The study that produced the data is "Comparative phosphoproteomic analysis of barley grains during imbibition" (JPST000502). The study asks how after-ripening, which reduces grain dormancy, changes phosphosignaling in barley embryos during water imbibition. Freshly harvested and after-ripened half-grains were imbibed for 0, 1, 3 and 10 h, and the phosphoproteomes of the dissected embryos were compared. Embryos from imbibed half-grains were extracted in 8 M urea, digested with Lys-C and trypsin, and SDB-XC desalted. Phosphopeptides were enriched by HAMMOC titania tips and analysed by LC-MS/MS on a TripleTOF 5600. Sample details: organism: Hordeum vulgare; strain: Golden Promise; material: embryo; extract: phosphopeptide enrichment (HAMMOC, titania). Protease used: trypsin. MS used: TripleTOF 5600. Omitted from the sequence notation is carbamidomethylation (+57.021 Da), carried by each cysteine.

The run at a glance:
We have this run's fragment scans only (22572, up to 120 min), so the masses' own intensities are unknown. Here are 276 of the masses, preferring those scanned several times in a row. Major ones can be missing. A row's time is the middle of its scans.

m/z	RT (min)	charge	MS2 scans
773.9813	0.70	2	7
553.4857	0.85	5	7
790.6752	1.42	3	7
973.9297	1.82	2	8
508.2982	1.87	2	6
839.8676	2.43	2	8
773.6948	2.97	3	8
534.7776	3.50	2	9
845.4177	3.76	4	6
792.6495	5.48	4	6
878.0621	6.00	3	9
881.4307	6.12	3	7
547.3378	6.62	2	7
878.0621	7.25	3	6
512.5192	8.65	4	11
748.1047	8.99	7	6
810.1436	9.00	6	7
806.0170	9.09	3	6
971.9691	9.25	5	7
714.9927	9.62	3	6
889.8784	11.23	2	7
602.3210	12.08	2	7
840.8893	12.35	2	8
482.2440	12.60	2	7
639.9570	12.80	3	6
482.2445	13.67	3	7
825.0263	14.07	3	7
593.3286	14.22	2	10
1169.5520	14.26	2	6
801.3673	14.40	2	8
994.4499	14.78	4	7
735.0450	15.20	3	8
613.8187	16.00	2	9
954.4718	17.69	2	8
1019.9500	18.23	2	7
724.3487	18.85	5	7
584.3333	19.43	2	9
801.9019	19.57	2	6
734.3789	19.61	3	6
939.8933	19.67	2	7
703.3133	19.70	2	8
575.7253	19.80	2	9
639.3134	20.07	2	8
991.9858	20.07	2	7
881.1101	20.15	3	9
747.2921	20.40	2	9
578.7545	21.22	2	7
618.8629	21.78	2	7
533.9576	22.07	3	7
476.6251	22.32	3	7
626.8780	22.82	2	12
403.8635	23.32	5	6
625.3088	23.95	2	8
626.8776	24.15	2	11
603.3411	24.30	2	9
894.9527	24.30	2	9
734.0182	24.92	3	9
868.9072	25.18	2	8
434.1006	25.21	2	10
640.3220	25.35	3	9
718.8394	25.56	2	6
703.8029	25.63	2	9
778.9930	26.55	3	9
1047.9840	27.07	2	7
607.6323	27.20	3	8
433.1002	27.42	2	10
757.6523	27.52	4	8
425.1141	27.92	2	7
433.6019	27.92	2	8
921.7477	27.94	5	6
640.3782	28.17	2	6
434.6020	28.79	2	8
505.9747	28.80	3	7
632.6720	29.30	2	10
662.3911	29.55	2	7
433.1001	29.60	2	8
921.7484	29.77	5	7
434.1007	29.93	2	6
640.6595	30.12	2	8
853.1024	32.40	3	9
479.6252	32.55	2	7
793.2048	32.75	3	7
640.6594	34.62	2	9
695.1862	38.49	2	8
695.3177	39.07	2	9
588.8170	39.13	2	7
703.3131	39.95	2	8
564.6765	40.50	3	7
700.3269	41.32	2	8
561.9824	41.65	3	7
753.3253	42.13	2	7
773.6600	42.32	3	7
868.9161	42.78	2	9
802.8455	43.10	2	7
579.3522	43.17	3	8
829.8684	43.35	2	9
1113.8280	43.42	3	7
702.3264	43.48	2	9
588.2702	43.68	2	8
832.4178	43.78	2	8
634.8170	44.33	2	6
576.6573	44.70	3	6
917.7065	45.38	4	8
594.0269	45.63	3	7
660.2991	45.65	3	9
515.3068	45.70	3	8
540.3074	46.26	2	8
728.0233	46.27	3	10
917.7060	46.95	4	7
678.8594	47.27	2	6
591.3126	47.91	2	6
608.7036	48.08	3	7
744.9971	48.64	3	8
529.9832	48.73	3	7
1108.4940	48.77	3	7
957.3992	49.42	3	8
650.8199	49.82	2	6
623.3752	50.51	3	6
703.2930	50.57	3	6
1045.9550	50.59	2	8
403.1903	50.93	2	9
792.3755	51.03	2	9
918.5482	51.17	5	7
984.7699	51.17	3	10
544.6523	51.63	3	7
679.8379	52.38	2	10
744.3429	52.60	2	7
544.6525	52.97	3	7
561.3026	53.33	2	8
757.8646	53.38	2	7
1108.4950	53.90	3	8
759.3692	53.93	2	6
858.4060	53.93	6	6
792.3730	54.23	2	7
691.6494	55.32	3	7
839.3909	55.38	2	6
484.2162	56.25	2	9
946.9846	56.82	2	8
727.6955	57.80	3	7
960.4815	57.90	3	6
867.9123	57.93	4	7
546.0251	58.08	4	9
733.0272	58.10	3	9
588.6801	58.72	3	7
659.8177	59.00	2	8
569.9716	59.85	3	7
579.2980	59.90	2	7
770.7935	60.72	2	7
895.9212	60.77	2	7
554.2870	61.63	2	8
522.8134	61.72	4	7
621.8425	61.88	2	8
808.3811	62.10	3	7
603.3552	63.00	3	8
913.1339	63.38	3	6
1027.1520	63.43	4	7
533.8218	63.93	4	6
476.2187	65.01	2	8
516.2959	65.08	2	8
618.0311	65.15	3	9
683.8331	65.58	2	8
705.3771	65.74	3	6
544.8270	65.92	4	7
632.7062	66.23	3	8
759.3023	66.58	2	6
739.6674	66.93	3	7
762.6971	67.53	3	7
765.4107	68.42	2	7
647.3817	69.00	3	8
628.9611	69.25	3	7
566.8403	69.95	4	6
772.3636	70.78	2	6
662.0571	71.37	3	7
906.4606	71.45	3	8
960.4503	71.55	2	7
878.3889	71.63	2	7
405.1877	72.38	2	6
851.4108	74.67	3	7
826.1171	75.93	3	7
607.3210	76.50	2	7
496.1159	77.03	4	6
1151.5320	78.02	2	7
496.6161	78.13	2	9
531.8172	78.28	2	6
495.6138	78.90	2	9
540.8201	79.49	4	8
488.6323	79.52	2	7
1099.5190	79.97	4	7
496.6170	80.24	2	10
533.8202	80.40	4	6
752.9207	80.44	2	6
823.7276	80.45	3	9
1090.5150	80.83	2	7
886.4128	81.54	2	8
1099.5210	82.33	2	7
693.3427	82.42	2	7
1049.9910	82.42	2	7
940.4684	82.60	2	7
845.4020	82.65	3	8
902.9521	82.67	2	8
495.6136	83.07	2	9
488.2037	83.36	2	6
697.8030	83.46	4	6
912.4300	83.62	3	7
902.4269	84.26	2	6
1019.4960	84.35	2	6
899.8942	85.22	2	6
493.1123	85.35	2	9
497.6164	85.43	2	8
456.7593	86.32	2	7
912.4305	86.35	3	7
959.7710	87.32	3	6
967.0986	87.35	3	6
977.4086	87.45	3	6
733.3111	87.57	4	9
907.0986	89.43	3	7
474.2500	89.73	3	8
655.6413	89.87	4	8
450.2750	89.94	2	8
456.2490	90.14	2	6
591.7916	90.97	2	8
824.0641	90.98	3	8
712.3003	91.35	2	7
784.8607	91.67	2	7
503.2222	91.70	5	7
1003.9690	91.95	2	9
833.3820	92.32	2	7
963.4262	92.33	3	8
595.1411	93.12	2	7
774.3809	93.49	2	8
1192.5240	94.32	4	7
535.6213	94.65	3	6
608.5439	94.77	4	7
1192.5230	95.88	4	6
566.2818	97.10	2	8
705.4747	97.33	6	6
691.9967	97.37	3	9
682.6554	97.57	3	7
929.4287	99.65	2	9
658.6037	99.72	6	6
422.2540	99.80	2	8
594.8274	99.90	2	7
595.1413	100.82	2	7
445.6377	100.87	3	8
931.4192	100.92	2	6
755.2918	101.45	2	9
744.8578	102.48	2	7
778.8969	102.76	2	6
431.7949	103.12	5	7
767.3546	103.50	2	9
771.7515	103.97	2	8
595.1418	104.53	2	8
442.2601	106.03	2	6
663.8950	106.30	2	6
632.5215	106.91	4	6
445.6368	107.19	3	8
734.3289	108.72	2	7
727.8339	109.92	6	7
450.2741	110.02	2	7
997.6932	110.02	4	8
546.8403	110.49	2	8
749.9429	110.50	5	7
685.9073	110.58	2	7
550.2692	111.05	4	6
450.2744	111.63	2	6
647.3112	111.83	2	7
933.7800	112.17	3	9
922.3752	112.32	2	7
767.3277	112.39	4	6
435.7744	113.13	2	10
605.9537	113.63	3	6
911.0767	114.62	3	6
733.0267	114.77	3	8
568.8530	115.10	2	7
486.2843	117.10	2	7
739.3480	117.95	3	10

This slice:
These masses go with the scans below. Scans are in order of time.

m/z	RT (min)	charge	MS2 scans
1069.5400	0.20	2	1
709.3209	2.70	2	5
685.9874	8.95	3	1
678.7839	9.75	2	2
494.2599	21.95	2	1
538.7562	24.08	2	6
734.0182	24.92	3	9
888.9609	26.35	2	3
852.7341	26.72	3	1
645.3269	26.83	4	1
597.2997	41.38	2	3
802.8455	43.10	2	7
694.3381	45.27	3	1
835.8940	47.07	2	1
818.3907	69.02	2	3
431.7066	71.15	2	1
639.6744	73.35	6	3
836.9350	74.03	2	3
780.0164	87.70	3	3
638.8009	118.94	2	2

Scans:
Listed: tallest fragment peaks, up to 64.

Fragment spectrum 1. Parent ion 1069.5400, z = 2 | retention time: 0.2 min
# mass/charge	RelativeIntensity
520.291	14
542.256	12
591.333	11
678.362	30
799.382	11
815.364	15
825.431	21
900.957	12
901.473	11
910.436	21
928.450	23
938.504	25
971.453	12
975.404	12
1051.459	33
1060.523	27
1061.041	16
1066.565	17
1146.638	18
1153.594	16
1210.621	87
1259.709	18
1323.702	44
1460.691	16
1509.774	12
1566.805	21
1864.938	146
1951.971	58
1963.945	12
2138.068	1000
Likeliest peptide: SVSPGGSGWLGSQLFSAM[+15.9949]VVR
Match confidence: almost certain
Next best: none found
Peak assignments: 520.291 is y4, 591.333 is y5, 678.362 is y6, 815.364 is b9, 825.431 is y7, 910.436 is b10-H2O, 928.450 is b10, 938.504 is y8, 1060.523 is precursor-H2O++, 1061.041 is precursor-NH3++, 1066.565 is y9, 1153.594 is y10, 1210.621 is y11, 1259.709 is y12-CH4SO, 1323.702 is y12, 1460.691 is b15, 1509.774 is y13, 1566.805 is y14, 1864.938 is y18, 1951.971 is y19, 1963.945 is b20, 2138.068 is precursor

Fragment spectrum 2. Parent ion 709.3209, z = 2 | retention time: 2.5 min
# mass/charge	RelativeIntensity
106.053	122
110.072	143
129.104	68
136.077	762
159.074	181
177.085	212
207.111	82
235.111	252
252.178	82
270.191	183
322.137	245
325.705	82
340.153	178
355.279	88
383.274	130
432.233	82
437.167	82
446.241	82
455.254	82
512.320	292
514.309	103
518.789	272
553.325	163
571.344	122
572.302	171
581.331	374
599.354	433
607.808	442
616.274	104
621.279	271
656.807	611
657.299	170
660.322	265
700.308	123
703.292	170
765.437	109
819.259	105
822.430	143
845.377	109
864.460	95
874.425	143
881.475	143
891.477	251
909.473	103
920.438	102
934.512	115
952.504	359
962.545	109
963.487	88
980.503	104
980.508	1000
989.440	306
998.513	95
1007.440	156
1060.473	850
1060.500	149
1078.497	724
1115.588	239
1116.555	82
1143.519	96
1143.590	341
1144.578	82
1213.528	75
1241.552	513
Likeliest peptide: RLLESPS[+79.9663]GSAYAS
Match confidence: more likely than not
Next best: RLLES[+79.9663]PSGSAYAS - less likely
Peak assignments, assuming the first: 136.077 is immonium Y, 159.074 is y2-H2O, 177.085 is y2, 252.178 is b2-H2O, 270.191 is b2, 322.137 is y3-H2O, 340.153 is y3, 355.279 is a3, 383.274 is b3, 512.320 is b4, 572.302 is b11-H3PO4++, 581.331 is b5-H2O, 599.354 is b5, 607.808 is b12-H3PO4++, 621.279 is b11++, 656.807 is b12++, 660.322 is precursor-H3PO4++, 700.308 is precursor-H2O++, 765.437 is b7-H3PO4, 845.377 is b7-H2O, 909.473 is b9-H3PO4, 920.438 is b8, 980.508 is b10-H3PO4, 989.440 is b9-H2O, 1007.440 is b9, 1060.473 is b10-H2O, 1078.497 is b10, 1143.590 is b11-H3PO4, 1241.552 is b11

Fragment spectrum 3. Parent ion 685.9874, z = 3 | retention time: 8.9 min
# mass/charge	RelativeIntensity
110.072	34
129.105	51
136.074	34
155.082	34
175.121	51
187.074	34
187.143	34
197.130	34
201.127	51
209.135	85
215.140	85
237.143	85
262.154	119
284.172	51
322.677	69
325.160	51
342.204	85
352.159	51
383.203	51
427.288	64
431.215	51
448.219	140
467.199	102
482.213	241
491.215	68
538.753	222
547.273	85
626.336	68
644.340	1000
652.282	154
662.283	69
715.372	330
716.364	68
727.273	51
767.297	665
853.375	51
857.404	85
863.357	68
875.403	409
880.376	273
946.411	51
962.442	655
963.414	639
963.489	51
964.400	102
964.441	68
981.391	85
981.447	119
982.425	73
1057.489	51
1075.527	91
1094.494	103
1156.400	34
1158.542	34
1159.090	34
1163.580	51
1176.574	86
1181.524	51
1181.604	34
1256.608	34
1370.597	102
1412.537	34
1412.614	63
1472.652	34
Likeliest peptide: HVDDNADITLSCAPVGESR
Match confidence: almost certain
Next best: none found
Peak assignments: 110.072 is immonium H, 175.121 is y1, 187.074 is internal AD, 187.143 is internal IT-CO, 197.130 is internal PV, 215.140 is internal IT, 262.154 is y2, 322.677 is y6++, 352.159 is b3, 448.219 is y4, 482.213 is b9-H2O++, 491.215 is b9++, 538.753 is b10-H2O++, 547.273 is y5, 626.336 is y6-H2O, 644.340 is y6, 662.283 is b12-H2O++, 715.372 is y7, 767.297 is b7, 857.404 is y8-H2O, 863.357 is b8-NH3, 875.403 is y8, 880.376 is b8, 962.442 is y9, 963.414 is b9-H2O, 964.400 is b9-NH3, 1057.489 is y10-H2O, 1075.527 is y10, 1094.494 is b10, 1158.542 is y11-H2O, 1176.574 is y11, 1181.524 is b11, 1412.614 is b13

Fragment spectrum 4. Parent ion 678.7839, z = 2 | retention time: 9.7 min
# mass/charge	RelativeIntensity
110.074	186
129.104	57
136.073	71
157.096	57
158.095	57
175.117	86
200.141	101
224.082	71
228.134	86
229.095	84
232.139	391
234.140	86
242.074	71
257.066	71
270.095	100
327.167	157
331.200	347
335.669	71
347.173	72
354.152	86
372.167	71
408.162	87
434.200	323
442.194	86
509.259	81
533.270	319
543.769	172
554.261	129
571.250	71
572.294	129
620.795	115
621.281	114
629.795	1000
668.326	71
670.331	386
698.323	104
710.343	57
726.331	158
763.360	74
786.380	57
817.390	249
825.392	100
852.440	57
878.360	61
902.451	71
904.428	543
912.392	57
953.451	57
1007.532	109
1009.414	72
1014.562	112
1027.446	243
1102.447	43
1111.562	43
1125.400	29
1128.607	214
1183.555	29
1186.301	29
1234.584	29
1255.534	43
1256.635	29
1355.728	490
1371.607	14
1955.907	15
Likeliest peptide: DGS[+79.9663]LSFHVSDGR
Match confidence: almost certain
Next best: none found
Peak assignments: 110.074 is immonium H, 158.095 is y1-NH3, 175.117 is y1, 232.139 is y2, 242.074 is b3-H3PO4, 335.669 is y6++, 347.173 is y3, 372.167 is internal SFH, 434.200 is y4, 442.194 is b5-H3PO4, 509.259 is y9++, 533.270 is y5, 543.769 is y10-H3PO4++, 621.281 is y11++, 629.795 is precursor-H3PO4++, 670.331 is y6, 726.331 is b7-H3PO4, 817.390 is y7, 825.392 is b8-H3PO4, 904.428 is y8, 1027.446 is b10-H3PO4

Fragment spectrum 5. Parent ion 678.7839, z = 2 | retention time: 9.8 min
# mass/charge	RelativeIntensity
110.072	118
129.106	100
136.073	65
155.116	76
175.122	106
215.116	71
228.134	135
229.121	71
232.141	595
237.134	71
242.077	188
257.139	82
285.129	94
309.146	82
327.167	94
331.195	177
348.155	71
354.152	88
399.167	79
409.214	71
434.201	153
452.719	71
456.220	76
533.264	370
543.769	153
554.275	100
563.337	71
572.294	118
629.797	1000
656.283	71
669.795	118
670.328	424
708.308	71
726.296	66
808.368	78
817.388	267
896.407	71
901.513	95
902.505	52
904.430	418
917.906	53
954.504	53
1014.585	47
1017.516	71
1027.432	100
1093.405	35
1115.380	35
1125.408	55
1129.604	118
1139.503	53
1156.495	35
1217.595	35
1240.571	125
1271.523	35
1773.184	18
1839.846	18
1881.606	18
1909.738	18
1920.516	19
The same precursor as scan 4 and at about the same time. The peaks in common include scan 4's y1, y2, y4, y5, y6, y7 and y8.
Likeliest peptide: DGS[+79.9663]LSFHVSDGR
Match confidence: almost certain
Next best: none found
Peak assignments: 110.072 is immonium H, 175.122 is y1, 215.116 is y2-NH3, 232.141 is y2, 237.134 is internal HV, 242.077 is b3-H3PO4, 434.201 is y4, 452.719 is y8++, 533.264 is y5, 543.769 is y10-H3PO4++, 629.797 is precursor-H3PO4++, 670.328 is y6, 817.388 is y7, 904.430 is y8, 1017.516 is y9

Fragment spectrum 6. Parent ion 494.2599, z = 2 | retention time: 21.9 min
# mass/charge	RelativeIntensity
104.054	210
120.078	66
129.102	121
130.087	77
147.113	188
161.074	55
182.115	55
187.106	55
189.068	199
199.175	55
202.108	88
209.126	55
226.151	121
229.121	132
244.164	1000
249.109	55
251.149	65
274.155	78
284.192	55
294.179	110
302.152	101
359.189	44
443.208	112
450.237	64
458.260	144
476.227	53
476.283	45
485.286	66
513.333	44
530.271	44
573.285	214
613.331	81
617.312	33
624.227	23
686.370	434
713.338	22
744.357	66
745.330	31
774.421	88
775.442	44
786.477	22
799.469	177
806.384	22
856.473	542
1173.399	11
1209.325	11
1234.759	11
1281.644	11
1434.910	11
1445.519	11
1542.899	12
Likeliest peptide: MGIIDVDPK
Match confidence: highly likely
Next best: none found
Peak assignments: 104.054 is immonium M, 129.102 is y1-H2O, 130.087 is y1-NH3, 147.113 is y1, 161.074 is a2, 189.068 is b2, 244.164 is y2, 274.155 is a3, 302.152 is b3, 359.189 is y3, 458.260 is y4, 573.285 is y5, 686.370 is y6, 744.357 is b7, 856.473 is y8

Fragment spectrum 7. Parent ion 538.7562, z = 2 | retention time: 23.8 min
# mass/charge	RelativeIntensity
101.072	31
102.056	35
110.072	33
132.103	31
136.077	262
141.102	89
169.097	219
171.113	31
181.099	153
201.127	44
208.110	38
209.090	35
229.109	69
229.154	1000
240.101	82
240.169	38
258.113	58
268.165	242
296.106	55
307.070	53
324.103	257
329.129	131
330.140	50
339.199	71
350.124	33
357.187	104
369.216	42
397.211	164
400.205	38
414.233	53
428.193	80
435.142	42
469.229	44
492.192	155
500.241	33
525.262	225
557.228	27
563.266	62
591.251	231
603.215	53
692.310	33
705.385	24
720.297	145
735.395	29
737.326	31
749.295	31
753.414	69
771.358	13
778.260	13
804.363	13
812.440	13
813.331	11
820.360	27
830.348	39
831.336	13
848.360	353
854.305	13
Likeliest peptide: YCPAVEQPL
Match confidence: almost certain
Next best: none found
Peak assignments: 101.072 is immonium Q, 102.056 is immonium E, 132.103 is y1, 136.077 is immonium Y, 141.102 is internal PA-CO, 169.097 is internal PA, 171.113 is internal AV, 229.154 is y2, 268.165 is internal PAV, 296.106 is a2, 324.103 is b2, 329.129 is internal CPA, 397.211 is internal PAVE, 469.229 is y4-NH3, 492.192 is b4, 563.266 is a5, 591.251 is b5, 692.310 is a6, 720.297 is b6, 735.395 is y7-H2O, 753.414 is y7, 830.348 is b7-H2O, 831.336 is b7-NH3, 848.360 is b7

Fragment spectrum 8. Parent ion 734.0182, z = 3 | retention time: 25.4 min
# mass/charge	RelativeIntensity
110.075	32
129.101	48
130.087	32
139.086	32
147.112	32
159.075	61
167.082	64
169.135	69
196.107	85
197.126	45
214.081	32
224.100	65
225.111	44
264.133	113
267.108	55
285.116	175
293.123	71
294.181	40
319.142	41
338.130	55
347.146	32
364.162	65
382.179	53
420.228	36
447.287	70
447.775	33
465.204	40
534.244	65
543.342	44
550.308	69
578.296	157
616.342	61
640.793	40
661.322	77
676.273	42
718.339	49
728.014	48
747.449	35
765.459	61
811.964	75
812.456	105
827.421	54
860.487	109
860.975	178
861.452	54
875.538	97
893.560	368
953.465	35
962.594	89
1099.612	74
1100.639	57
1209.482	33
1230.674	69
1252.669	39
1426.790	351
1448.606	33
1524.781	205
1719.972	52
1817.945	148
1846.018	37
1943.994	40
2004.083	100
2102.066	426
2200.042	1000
Likeliest peptide: ASGS[+79.9663]PPVPVMHS[+79.9663]PPRPVTVK
Match confidence: highly likely
Next best: none found
Peak assignments: 129.101 is y1-H2O, 130.087 is y1-NH3, 147.112 is y1, 159.075 is b2, 285.116 is b4-H3PO4, 294.181 is internal PPV, 382.179 is b5-H3PO4, 447.287 is y8++, 543.342 is y5, 578.296 is b7-H3PO4, 676.273 is b7, 728.014 is precursor-H2O+++, 811.964 is y15-H3PO4++, 860.487 is y16-H3PO4++, 875.538 is y8-H2O, 893.560 is y8, 962.594 is y9-H3PO4, 1230.674 is y11-H3PO4, 1426.790 is y13-H3PO4, 1524.781 is y13, 1719.972 is y16-H3PO4, 1817.945 is y16, 1943.994 is y18-H3PO4, 2200.042 is precursor

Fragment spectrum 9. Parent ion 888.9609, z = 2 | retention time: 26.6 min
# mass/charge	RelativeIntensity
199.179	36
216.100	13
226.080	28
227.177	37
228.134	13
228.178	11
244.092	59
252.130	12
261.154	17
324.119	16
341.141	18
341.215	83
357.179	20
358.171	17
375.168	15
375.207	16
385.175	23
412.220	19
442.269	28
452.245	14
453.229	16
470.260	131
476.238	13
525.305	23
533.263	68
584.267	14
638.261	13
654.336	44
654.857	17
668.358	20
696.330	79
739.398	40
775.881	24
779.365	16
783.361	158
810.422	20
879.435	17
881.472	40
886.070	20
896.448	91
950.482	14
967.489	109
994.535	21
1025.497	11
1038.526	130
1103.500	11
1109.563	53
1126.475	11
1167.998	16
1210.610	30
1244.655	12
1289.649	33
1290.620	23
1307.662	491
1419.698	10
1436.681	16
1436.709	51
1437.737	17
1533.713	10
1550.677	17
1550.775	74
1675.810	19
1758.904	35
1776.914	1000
Likeliest peptide: IINEPTAAALSYGTNNK
Match confidence: almost certain
Next best: none found
Peak assignments: 199.179 is a2, 216.100 is internal TN, 227.177 is b2, 228.134 is internal IN, 228.178 is b2 iso1, 244.092 is internal NE, 261.154 is y2, 341.215 is b3, 357.179 is internal INE, 358.171 is y3-NH3, 412.220 is internal PTAAA, 442.269 is a4, 452.245 is b4-H2O, 453.229 is b4-NH3, 470.260 is b4, 476.238 is y4, 525.305 is internal PTAAAL, 533.263 is y5, 654.336 is y13++, 668.358 is b6, 696.330 is y6, 739.398 is b7, 775.881 is y15++, 783.361 is y7, 810.422 is b8, 879.435 is y8-NH3, 881.472 is b9, 896.448 is y8, 967.489 is y9, 1038.526 is y10, 1109.563 is y11, 1210.610 is y12, 1244.655 is b12, 1289.649 is y13-H2O, 1290.620 is y13-NH3, 1307.662 is y13, 1419.698 is y14-NH3, 1436.709 is y14, 1533.713 is y15-NH3, 1550.775 is y15, 1776.914 is precursor

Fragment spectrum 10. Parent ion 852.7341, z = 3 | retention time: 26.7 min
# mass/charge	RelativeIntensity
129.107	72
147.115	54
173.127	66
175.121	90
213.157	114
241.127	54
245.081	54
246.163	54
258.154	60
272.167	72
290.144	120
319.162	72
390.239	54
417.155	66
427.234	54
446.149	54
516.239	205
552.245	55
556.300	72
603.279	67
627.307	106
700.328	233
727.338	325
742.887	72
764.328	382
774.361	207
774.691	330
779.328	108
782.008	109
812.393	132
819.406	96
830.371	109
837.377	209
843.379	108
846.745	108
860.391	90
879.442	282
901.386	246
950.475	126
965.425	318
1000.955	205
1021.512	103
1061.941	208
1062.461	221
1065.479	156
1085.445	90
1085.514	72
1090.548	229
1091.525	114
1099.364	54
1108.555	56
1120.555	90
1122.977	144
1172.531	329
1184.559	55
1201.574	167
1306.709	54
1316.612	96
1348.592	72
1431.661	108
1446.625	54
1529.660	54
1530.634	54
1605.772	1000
Likeliest peptide: LVVDEATNDDNSVVALHPDTM[+15.9949]ER
Match confidence: almost certain
Next best: none found
Peak assignments: 175.121 is y1, 213.157 is b2, 552.245 is y4, 556.300 is b5, 603.279 is y5-CH4SO, 700.328 is y6-CH4SO, 764.328 is y6, 846.745 is precursor-H2O+++, 901.386 is y7, 950.475 is y8-CH4SO, 965.425 is y17++, 1000.955 is y18++, 1021.512 is y9-CH4SO, 1065.479 is y19++, 1085.514 is y9, 1122.977 is y20++, 1172.531 is y21++, 1184.559 is y10

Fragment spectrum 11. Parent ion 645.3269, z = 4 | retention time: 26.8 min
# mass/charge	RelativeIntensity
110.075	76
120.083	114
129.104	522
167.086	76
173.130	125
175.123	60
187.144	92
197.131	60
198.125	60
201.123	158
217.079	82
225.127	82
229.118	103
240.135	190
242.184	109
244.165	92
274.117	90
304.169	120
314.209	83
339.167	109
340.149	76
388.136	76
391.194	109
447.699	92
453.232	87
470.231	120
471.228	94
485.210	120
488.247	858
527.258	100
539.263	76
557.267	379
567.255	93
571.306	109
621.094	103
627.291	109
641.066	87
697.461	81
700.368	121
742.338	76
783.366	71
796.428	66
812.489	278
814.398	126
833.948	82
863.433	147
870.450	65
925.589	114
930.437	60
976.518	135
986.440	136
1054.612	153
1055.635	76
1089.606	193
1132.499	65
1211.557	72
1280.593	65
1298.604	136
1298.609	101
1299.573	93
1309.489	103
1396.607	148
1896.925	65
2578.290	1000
Likeliest peptide: KLTLQLDLEKPSQGDEKS[+79.9663]PSER
Match confidence: almost certain
Next best: none found
Peak assignments: 242.184 is b2, 391.194 is y3, 470.231 is y4-H2O, 488.247 is y4, 557.267 is y5-H3PO4, 641.066 is precursor-NH3++++, 697.461 is b6, 812.489 is b7, 814.398 is y7-H3PO4, 833.948 is b15++, 1054.612 is b9, 1298.604 is y12-H3PO4, 1896.925 is y17-H3PO4, 2578.290 is precursor

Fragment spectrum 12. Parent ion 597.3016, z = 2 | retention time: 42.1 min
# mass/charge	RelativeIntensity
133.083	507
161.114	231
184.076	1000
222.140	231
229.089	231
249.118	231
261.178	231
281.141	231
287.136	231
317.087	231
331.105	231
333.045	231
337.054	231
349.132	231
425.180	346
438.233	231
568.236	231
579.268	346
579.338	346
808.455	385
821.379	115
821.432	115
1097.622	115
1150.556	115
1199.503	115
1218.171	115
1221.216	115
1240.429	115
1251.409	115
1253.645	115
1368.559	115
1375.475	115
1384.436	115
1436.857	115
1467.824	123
Likeliest peptide: no confident match

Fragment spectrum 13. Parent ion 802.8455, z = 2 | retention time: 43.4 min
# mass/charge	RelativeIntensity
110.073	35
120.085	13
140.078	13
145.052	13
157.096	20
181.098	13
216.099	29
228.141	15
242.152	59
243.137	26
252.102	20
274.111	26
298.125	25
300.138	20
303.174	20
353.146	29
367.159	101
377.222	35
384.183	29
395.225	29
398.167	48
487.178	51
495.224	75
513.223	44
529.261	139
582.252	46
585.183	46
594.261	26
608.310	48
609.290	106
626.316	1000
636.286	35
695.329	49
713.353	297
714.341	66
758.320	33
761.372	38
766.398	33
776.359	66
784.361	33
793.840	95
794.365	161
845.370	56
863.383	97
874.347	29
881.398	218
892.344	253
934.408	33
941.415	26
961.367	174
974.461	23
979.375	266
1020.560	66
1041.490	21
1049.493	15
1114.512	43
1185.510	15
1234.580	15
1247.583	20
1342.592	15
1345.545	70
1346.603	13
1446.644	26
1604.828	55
Likeliest peptide: TGSGDS[+79.9663]PPISPPGDQI
Match confidence: highly likely
Next best: none found
Peak assignments: 242.152 is y2-H2O, 243.137 is y2-NH3, 367.159 is internal PPGD, 398.167 is internal PGDQ, 487.178 is b6-H3PO4, 495.224 is internal PPGDQ, 529.261 is y5, 608.310 is y6-H2O, 609.290 is y6-NH3, 626.316 is y6, 695.329 is y7-H2O, 713.353 is y7, 793.840 is precursor-H2O++, 794.365 is b9-H3PO4, 874.347 is b9-H2O, 881.398 is b10-H3PO4, 892.344 is b9, 961.367 is b10-H2O, 979.375 is b10, 1345.545 is b14, 1446.644 is y14

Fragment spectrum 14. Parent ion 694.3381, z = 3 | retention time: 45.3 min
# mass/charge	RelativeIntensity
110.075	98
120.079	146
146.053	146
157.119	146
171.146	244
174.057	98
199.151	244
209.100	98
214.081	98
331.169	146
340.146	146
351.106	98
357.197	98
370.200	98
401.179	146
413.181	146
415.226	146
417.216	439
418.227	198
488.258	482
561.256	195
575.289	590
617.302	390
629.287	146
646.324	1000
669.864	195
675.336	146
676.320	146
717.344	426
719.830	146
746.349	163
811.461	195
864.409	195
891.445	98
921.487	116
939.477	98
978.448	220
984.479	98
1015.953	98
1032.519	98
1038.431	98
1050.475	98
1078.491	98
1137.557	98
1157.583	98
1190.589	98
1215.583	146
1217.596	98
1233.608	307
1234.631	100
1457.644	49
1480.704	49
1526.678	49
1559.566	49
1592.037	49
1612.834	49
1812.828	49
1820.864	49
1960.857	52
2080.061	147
Likeliest peptide: VVVSESGW[+3.9949]PSAGGFAASAGNAR
Match confidence: less likely
Next best: none found
Peak assignments: 120.079 is immonium F, 171.146 is a2, 417.216 is y4, 488.258 is y5, 575.289 is y6, 617.302 is y14++, 646.324 is y7, 1032.519 is b10, 1215.583 is y14-H2O, 1217.596 is b13, 1233.608 is y14, 1480.704 is y16

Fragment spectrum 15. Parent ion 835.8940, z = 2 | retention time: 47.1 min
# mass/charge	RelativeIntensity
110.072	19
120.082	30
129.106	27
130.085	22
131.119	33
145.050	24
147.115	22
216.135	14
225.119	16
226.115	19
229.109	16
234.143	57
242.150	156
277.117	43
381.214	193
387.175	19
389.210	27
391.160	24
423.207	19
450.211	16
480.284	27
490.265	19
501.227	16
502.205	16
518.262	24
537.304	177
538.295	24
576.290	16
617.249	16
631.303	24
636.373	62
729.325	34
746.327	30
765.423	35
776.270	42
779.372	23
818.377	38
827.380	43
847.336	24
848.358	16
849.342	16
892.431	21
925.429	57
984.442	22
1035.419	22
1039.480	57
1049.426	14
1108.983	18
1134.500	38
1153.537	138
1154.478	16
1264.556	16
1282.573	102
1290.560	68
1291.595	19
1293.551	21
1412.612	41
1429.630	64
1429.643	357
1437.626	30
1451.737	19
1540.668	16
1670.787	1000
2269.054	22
Likeliest peptide: IQFENNCEVGVFSK
Match confidence: almost certain
Next best: none found
Peak assignments: 120.082 is immonium F, 130.085 is y1-NH3, 147.115 is y1, 216.135 is y2-H2O, 234.143 is y2, 242.150 is b2, 277.117 is internal FE, 381.214 is y3, 391.160 is internal FEN, 480.284 is y4, 490.265 is a4, 501.227 is b4-NH3, 518.262 is b4, 537.304 is y5, 636.373 is y6, 729.325 is b6-NH3, 765.423 is y7, 827.380 is precursor-NH3++, 925.429 is y8, 1035.419 is b8, 1039.480 is y9, 1134.500 is b9, 1153.537 is y10, 1264.556 is y11-H2O, 1282.573 is y11, 1290.560 is b11, 1412.612 is y12-NH3, 1429.643 is y12, 1437.626 is b12, 1540.668 is y13-NH3, 1670.787 is precursor

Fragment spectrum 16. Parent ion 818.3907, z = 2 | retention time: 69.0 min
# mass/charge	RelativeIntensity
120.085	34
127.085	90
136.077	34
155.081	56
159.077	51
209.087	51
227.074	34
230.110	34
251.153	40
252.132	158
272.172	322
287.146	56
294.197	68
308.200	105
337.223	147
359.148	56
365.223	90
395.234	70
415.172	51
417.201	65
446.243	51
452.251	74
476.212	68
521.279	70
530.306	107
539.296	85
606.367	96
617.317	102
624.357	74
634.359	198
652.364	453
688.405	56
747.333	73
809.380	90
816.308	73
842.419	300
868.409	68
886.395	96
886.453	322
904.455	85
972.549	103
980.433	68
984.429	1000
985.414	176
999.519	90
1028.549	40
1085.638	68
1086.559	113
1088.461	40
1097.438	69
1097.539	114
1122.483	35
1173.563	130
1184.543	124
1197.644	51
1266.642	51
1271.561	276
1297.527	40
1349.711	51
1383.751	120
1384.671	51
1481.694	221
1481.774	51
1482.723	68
Likeliest peptide: GPPISSIPAFETS[+79.9663]PR
Match confidence: highly likely
Next best: GPPISSIPAFET[+79.9663]SPR - less likely
Peak assignments, assuming the first: 127.085 is a2, 155.081 is b2, 252.132 is b3, 272.172 is y2, 337.223 is a4, 365.223 is b4, 452.251 is b5, 521.279 is b6-H2O, 634.359 is b7-H2O, 652.364 is b7, 809.380 is precursor-H2O++, 886.453 is y8-H3PO4, 984.429 is y8, 999.519 is y9-H3PO4, 1086.559 is y10-H3PO4, 1184.543 is y10, 1266.642 is b13-H3PO4, 1271.561 is y11, 1383.751 is y13-H3PO4, 1384.671 is y12, 1481.694 is y13

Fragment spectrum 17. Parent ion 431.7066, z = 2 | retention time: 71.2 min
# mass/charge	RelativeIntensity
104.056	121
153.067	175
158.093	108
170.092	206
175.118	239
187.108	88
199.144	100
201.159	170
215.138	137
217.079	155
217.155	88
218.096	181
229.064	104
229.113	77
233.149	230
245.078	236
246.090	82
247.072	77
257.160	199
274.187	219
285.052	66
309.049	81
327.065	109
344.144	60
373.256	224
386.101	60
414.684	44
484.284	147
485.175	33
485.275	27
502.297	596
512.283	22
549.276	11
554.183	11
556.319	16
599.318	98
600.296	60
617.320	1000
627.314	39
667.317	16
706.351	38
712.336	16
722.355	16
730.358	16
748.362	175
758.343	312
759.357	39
Likeliest peptide: NMDEVVR
Match confidence: almost certain
Next best: none found
Peak assignments: 158.093 is y1-NH3, 175.118 is y1, 199.144 is internal VV, 217.079 is internal DE-CO, 218.096 is a2, 229.064 is b2-NH3, 245.078 is internal DE, 246.090 is b2, 247.072 is internal MD, 257.160 is y2-NH3, 274.187 is y2, 344.144 is internal DEV, 373.256 is y3, 484.284 is y4-H2O, 485.275 is y4-NH3, 502.297 is y4, 599.318 is y5-H2O, 600.296 is y5-NH3, 617.320 is y5, 730.358 is y6-H2O, 748.362 is y6

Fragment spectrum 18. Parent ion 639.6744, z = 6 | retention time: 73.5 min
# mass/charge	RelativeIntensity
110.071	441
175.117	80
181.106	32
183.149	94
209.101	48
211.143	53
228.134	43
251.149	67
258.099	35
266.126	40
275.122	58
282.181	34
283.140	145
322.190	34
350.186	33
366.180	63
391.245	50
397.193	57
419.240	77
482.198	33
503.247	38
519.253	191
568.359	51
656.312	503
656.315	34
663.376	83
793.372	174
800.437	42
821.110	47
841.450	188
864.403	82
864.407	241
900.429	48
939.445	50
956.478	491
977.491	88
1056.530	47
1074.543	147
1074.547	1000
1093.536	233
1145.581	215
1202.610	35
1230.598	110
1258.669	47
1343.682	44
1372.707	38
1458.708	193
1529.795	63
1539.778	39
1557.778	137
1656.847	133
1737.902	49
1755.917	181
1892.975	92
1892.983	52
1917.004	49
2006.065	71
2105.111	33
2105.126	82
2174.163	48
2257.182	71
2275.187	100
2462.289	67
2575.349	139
Likeliest peptide: RLIANASDDHHLDVVVHLVSTPANLAPLAHHQTDR
Match confidence: almost certain
Next best: none found
Peak assignments: 110.071 is immonium H, 175.117 is y1, 183.149 is internal PL-CO, 209.101 is internal AH, 211.143 is internal PL, 228.134 is internal NL, 251.149 is internal HL, 266.126 is internal HQ, 282.181 is internal LAP, 283.140 is internal PAN, 322.190 is internal LAH, 366.180 is internal HLD, 397.193 is y6++, 419.240 is internal PLAH, 482.198 is internal HQTD, 519.253 is y4, 568.359 is b5, 656.312 is y5, 793.372 is y6, 821.110 is b23+++, 841.450 is b8, 864.407 is y7, 939.445 is b9-NH3, 956.478 is b9, 977.491 is y8, 1056.530 is y9-H2O, 1074.543 is y9, 1093.536 is b10, 1145.581 is y10, 1202.610 is a11, 1230.598 is b11, 1258.669 is y11, 1343.682 is b12, 1372.707 is y12, 1458.708 is b13, 1539.778 is b14-H2O, 1557.778 is b14, 1656.847 is b15, 1737.902 is b16-H2O, 1755.917 is b16, 1892.975 is b17, 1917.004 is precursor++, 2006.065 is b18, 2105.126 is b19, 2174.163 is b20-H2O, 2275.187 is b21-H2O, 2575.349 is b24

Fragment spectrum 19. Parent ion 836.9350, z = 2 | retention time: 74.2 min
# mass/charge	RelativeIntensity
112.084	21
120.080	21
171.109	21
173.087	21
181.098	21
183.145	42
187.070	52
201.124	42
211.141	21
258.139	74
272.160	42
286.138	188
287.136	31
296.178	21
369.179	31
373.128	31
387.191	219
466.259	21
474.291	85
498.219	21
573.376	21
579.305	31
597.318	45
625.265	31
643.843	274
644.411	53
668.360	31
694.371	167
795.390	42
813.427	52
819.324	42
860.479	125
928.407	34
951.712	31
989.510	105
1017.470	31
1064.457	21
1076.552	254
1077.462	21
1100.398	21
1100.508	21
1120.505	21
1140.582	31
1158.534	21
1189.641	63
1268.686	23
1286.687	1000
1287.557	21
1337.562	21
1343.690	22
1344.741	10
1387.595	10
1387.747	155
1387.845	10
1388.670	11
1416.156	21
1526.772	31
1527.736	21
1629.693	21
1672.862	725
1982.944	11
Likeliest peptide: DAVTPLSESEAVDLVK
Match confidence: almost certain
Next best: none found
Peak assignments: 187.070 is b2, 201.124 is internal VT, 272.160 is internal AVT, 286.138 is b3, 369.179 is b4-H2O, 387.191 is b4, 474.291 is y4, 579.305 is b6-H2O, 597.318 is b6, 643.843 is y12++, 694.371 is y13++, 795.390 is b8-H2O, 860.479 is y8, 989.510 is y9, 1076.552 is y10, 1100.508 is b11, 1189.641 is y11, 1268.686 is y12-H2O, 1286.687 is y12, 1387.747 is y13, 1526.772 is b15, 1672.862 is precursor

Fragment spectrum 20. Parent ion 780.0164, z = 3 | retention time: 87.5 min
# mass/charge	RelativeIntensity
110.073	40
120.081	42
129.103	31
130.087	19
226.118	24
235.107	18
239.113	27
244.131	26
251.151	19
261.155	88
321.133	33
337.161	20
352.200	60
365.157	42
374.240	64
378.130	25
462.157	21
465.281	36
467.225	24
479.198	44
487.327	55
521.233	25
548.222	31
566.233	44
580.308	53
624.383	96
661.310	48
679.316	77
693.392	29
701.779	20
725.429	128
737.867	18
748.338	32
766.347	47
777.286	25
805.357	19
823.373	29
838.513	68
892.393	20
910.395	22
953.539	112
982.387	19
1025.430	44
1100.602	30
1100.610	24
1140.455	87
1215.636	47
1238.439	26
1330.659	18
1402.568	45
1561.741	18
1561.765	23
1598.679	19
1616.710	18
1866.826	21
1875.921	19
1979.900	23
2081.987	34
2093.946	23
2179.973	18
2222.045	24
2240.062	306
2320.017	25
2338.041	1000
Likeliest peptide: S[+79.9663]ASHNSLSGSDDFDLTHLLNK
Match confidence: about even
Next best: SAS[+79.9663]HNSLSGSDDFDLTHLLNK - about even
Peak assignments, assuming the first: 110.073 is immonium H, 120.081 is immonium F, 129.103 is y1-H2O, 130.087 is y1-NH3, 239.113 is internal TH, 244.131 is y2-NH3, 251.151 is internal HL, 261.155 is y2, 352.200 is internal LTH, 365.157 is b4-H3PO4, 374.240 is y3, 378.130 is internal DDF, 465.281 is internal LTHL, 467.225 is internal DLTH, 479.198 is b5-H3PO4, 487.327 is y4, 566.233 is b6-H3PO4, 624.383 is y5, 679.316 is b7-H3PO4, 701.779 is b14-H3PO4++, 725.429 is y6, 737.867 is y13++, 766.347 is b8-H3PO4, 777.286 is b7, 823.373 is b9-H3PO4, 838.513 is y7, 910.395 is b10-H3PO4, 953.539 is y8, 1025.430 is b11-H3PO4, 1100.610 is y9, 1140.455 is b12-H3PO4, 1215.636 is y10, 1238.439 is b12, 1330.659 is y11, 1561.741 is y14, 1866.826 is b18-H3PO4, 1875.921 is y17, 1979.900 is b19-H3PO4, 2081.987 is y19-H2O, 2093.946 is b20-H3PO4, 2338.041 is precursor

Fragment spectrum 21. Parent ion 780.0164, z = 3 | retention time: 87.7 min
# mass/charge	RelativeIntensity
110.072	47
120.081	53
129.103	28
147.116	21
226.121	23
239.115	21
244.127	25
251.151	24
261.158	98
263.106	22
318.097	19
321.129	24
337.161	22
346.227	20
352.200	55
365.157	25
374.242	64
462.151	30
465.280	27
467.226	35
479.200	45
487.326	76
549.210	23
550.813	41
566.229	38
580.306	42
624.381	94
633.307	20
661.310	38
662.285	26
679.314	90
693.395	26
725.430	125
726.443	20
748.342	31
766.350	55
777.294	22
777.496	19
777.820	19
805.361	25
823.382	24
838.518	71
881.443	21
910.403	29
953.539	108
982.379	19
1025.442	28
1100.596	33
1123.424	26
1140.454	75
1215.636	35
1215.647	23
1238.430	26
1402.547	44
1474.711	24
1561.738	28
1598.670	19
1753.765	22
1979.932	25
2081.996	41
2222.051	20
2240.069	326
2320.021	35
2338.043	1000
Likeliest peptide: SAS[+79.9663]HNSLSGSDDFDLTHLLNK
Match confidence: about even
Next best: S[+79.9663]ASHNSLSGSDDFDLTHLLNK - about even
Peak assignments, assuming the first: 110.072 is immonium H, 120.081 is immonium F, 129.103 is y1-H2O, 239.115 is internal TH, 244.127 is y2-NH3, 251.151 is internal HL, 261.158 is y2, 352.200 is internal LTH, 365.157 is b4-H3PO4, 374.242 is y3, 465.280 is internal LTHL, 467.226 is internal DLTH, 479.200 is b5-H3PO4, 487.326 is y4, 550.813 is y9++, 566.229 is b6-H3PO4, 624.381 is y5, 679.314 is b7-H3PO4, 725.430 is y6, 766.350 is b8-H3PO4, 777.294 is b7, 823.382 is b9-H3PO4, 838.518 is y7, 881.443 is y16++, 910.403 is b10-H3PO4, 953.539 is y8, 1025.442 is b11-H3PO4, 1100.596 is y9, 1123.424 is b11, 1140.454 is b12-H3PO4, 1215.636 is y10, 1238.430 is b12, 1402.547 is b14-H3PO4, 1474.711 is y13, 1561.738 is y14, 1753.765 is b17-H3PO4, 1979.932 is b19-H3PO4, 2081.996 is y19-H3PO4, 2338.043 is precursor

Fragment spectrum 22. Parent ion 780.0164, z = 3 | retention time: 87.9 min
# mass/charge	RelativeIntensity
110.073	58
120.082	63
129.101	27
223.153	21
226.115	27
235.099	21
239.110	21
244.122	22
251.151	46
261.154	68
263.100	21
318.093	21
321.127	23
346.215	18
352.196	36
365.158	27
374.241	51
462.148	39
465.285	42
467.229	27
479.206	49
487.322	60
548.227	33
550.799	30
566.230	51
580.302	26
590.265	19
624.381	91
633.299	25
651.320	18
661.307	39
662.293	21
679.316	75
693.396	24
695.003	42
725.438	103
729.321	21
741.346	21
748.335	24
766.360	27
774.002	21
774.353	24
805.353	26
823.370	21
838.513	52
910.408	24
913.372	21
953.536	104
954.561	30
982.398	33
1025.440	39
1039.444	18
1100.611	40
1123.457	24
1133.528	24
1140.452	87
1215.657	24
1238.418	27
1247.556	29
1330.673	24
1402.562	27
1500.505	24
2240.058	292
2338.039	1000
Likeliest peptide: S[+79.9663]ASHNSLSGSDDFDLTHLLNK
Match confidence: about even
Next best: SAS[+79.9663]HNSLSGSDDFDLTHLLNK - less likely; SASHNS[+79.9663]LSGSDDFDLTHLLNK - less likely
Peak assignments, assuming the first: 110.073 is immonium H, 120.082 is immonium F, 129.101 is y1-H2O, 261.154 is y2, 318.093 is internal SDD, 352.196 is internal LTH, 365.158 is b4-H3PO4, 374.241 is y3, 479.206 is b5-H3PO4, 487.322 is y4, 550.799 is y9++, 566.230 is b6-H3PO4, 624.381 is y5, 679.316 is b7-H3PO4, 725.438 is y6, 766.360 is b8-H3PO4, 774.002 is precursor-H2O+++, 774.353 is precursor-NH3+++, 823.370 is b9-H3PO4, 838.513 is y7, 910.408 is b10-H3PO4, 953.536 is y8, 1025.440 is b11-H3PO4, 1039.444 is b19++, 1100.611 is y9, 1140.452 is b12-H3PO4, 1215.657 is y10, 1238.418 is b12, 1330.673 is y11, 1402.562 is b14-H3PO4, 1500.505 is b14, 2338.039 is precursor

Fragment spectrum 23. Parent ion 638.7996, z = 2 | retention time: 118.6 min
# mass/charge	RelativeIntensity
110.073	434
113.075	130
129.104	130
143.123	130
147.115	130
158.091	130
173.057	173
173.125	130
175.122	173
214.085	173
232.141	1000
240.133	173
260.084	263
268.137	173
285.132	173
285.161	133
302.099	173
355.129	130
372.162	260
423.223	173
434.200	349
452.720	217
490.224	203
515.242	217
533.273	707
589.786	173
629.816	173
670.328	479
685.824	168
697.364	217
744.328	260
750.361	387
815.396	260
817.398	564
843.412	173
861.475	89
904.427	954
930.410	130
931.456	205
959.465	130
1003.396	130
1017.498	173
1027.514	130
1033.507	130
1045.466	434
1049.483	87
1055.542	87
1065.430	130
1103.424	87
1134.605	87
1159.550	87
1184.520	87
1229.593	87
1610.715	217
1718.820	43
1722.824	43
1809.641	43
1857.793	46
Compared with scan 4, this peptide measures about 79.97 Da lighter. The peaks in common include that scan's y1, y2, y4, y5, y6, y7 and y8.
Likeliest peptide: DGSLSFHVSDGR
Match confidence: almost certain
Next best: none found
Peak assignments: 110.073 is immonium H, 158.091 is y1-NH3, 173.057 is b2, 175.122 is y1, 232.141 is y2, 260.084 is b3, 434.200 is y4, 452.720 is y8++, 533.273 is y5, 670.328 is y6, 744.328 is b7, 817.398 is y7, 843.412 is b8, 904.427 is y8, 1017.498 is y9, 1045.466 is b10

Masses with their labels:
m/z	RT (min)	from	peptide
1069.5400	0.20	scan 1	SVSPGGSGWLGSQLFSAM[+15.9949]VVR
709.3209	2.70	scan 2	RLLESPS[+79.9663]GSAYAS (site uncertain)
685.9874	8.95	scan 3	HVDDNADITLSCAPVGESR
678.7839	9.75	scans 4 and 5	DGS[+79.9663]LSFHVSDGR
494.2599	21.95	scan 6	MGIIDVDPK
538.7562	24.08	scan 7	YCPAVEQPL
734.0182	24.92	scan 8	ASGS[+79.9663]PPVPVMHS[+79.9663]PPRPVTVK
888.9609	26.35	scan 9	IINEPTAAALSYGTNNK
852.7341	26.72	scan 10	LVVDEATNDDNSVVALHPDTM[+15.9949]ER
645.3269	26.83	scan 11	KLTLQLDLEKPSQGDEKS[+79.9663]PSER
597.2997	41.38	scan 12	not assigned
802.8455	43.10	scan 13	TGSGDS[+79.9663]PPISPPGDQI
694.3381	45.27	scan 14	VVVSESGW[+3.9949]PSAGGFAASAGNAR (only a guess)
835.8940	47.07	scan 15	IQFENNCEVGVFSK
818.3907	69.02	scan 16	GPPISSIPAFETS[+79.9663]PR (site uncertain)
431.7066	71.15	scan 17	NMDEVVR
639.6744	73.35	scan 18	RLIANASDDHHLDVVVHLVSTPANLAPLAHHQTDR
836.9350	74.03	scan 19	DAVTPLSESEAVDLVK
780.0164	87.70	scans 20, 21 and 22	S[+79.9663]ASHNSLSGSDDFDLTHLLNK (site uncertain)
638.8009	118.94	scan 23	DGSLSFHVSDGR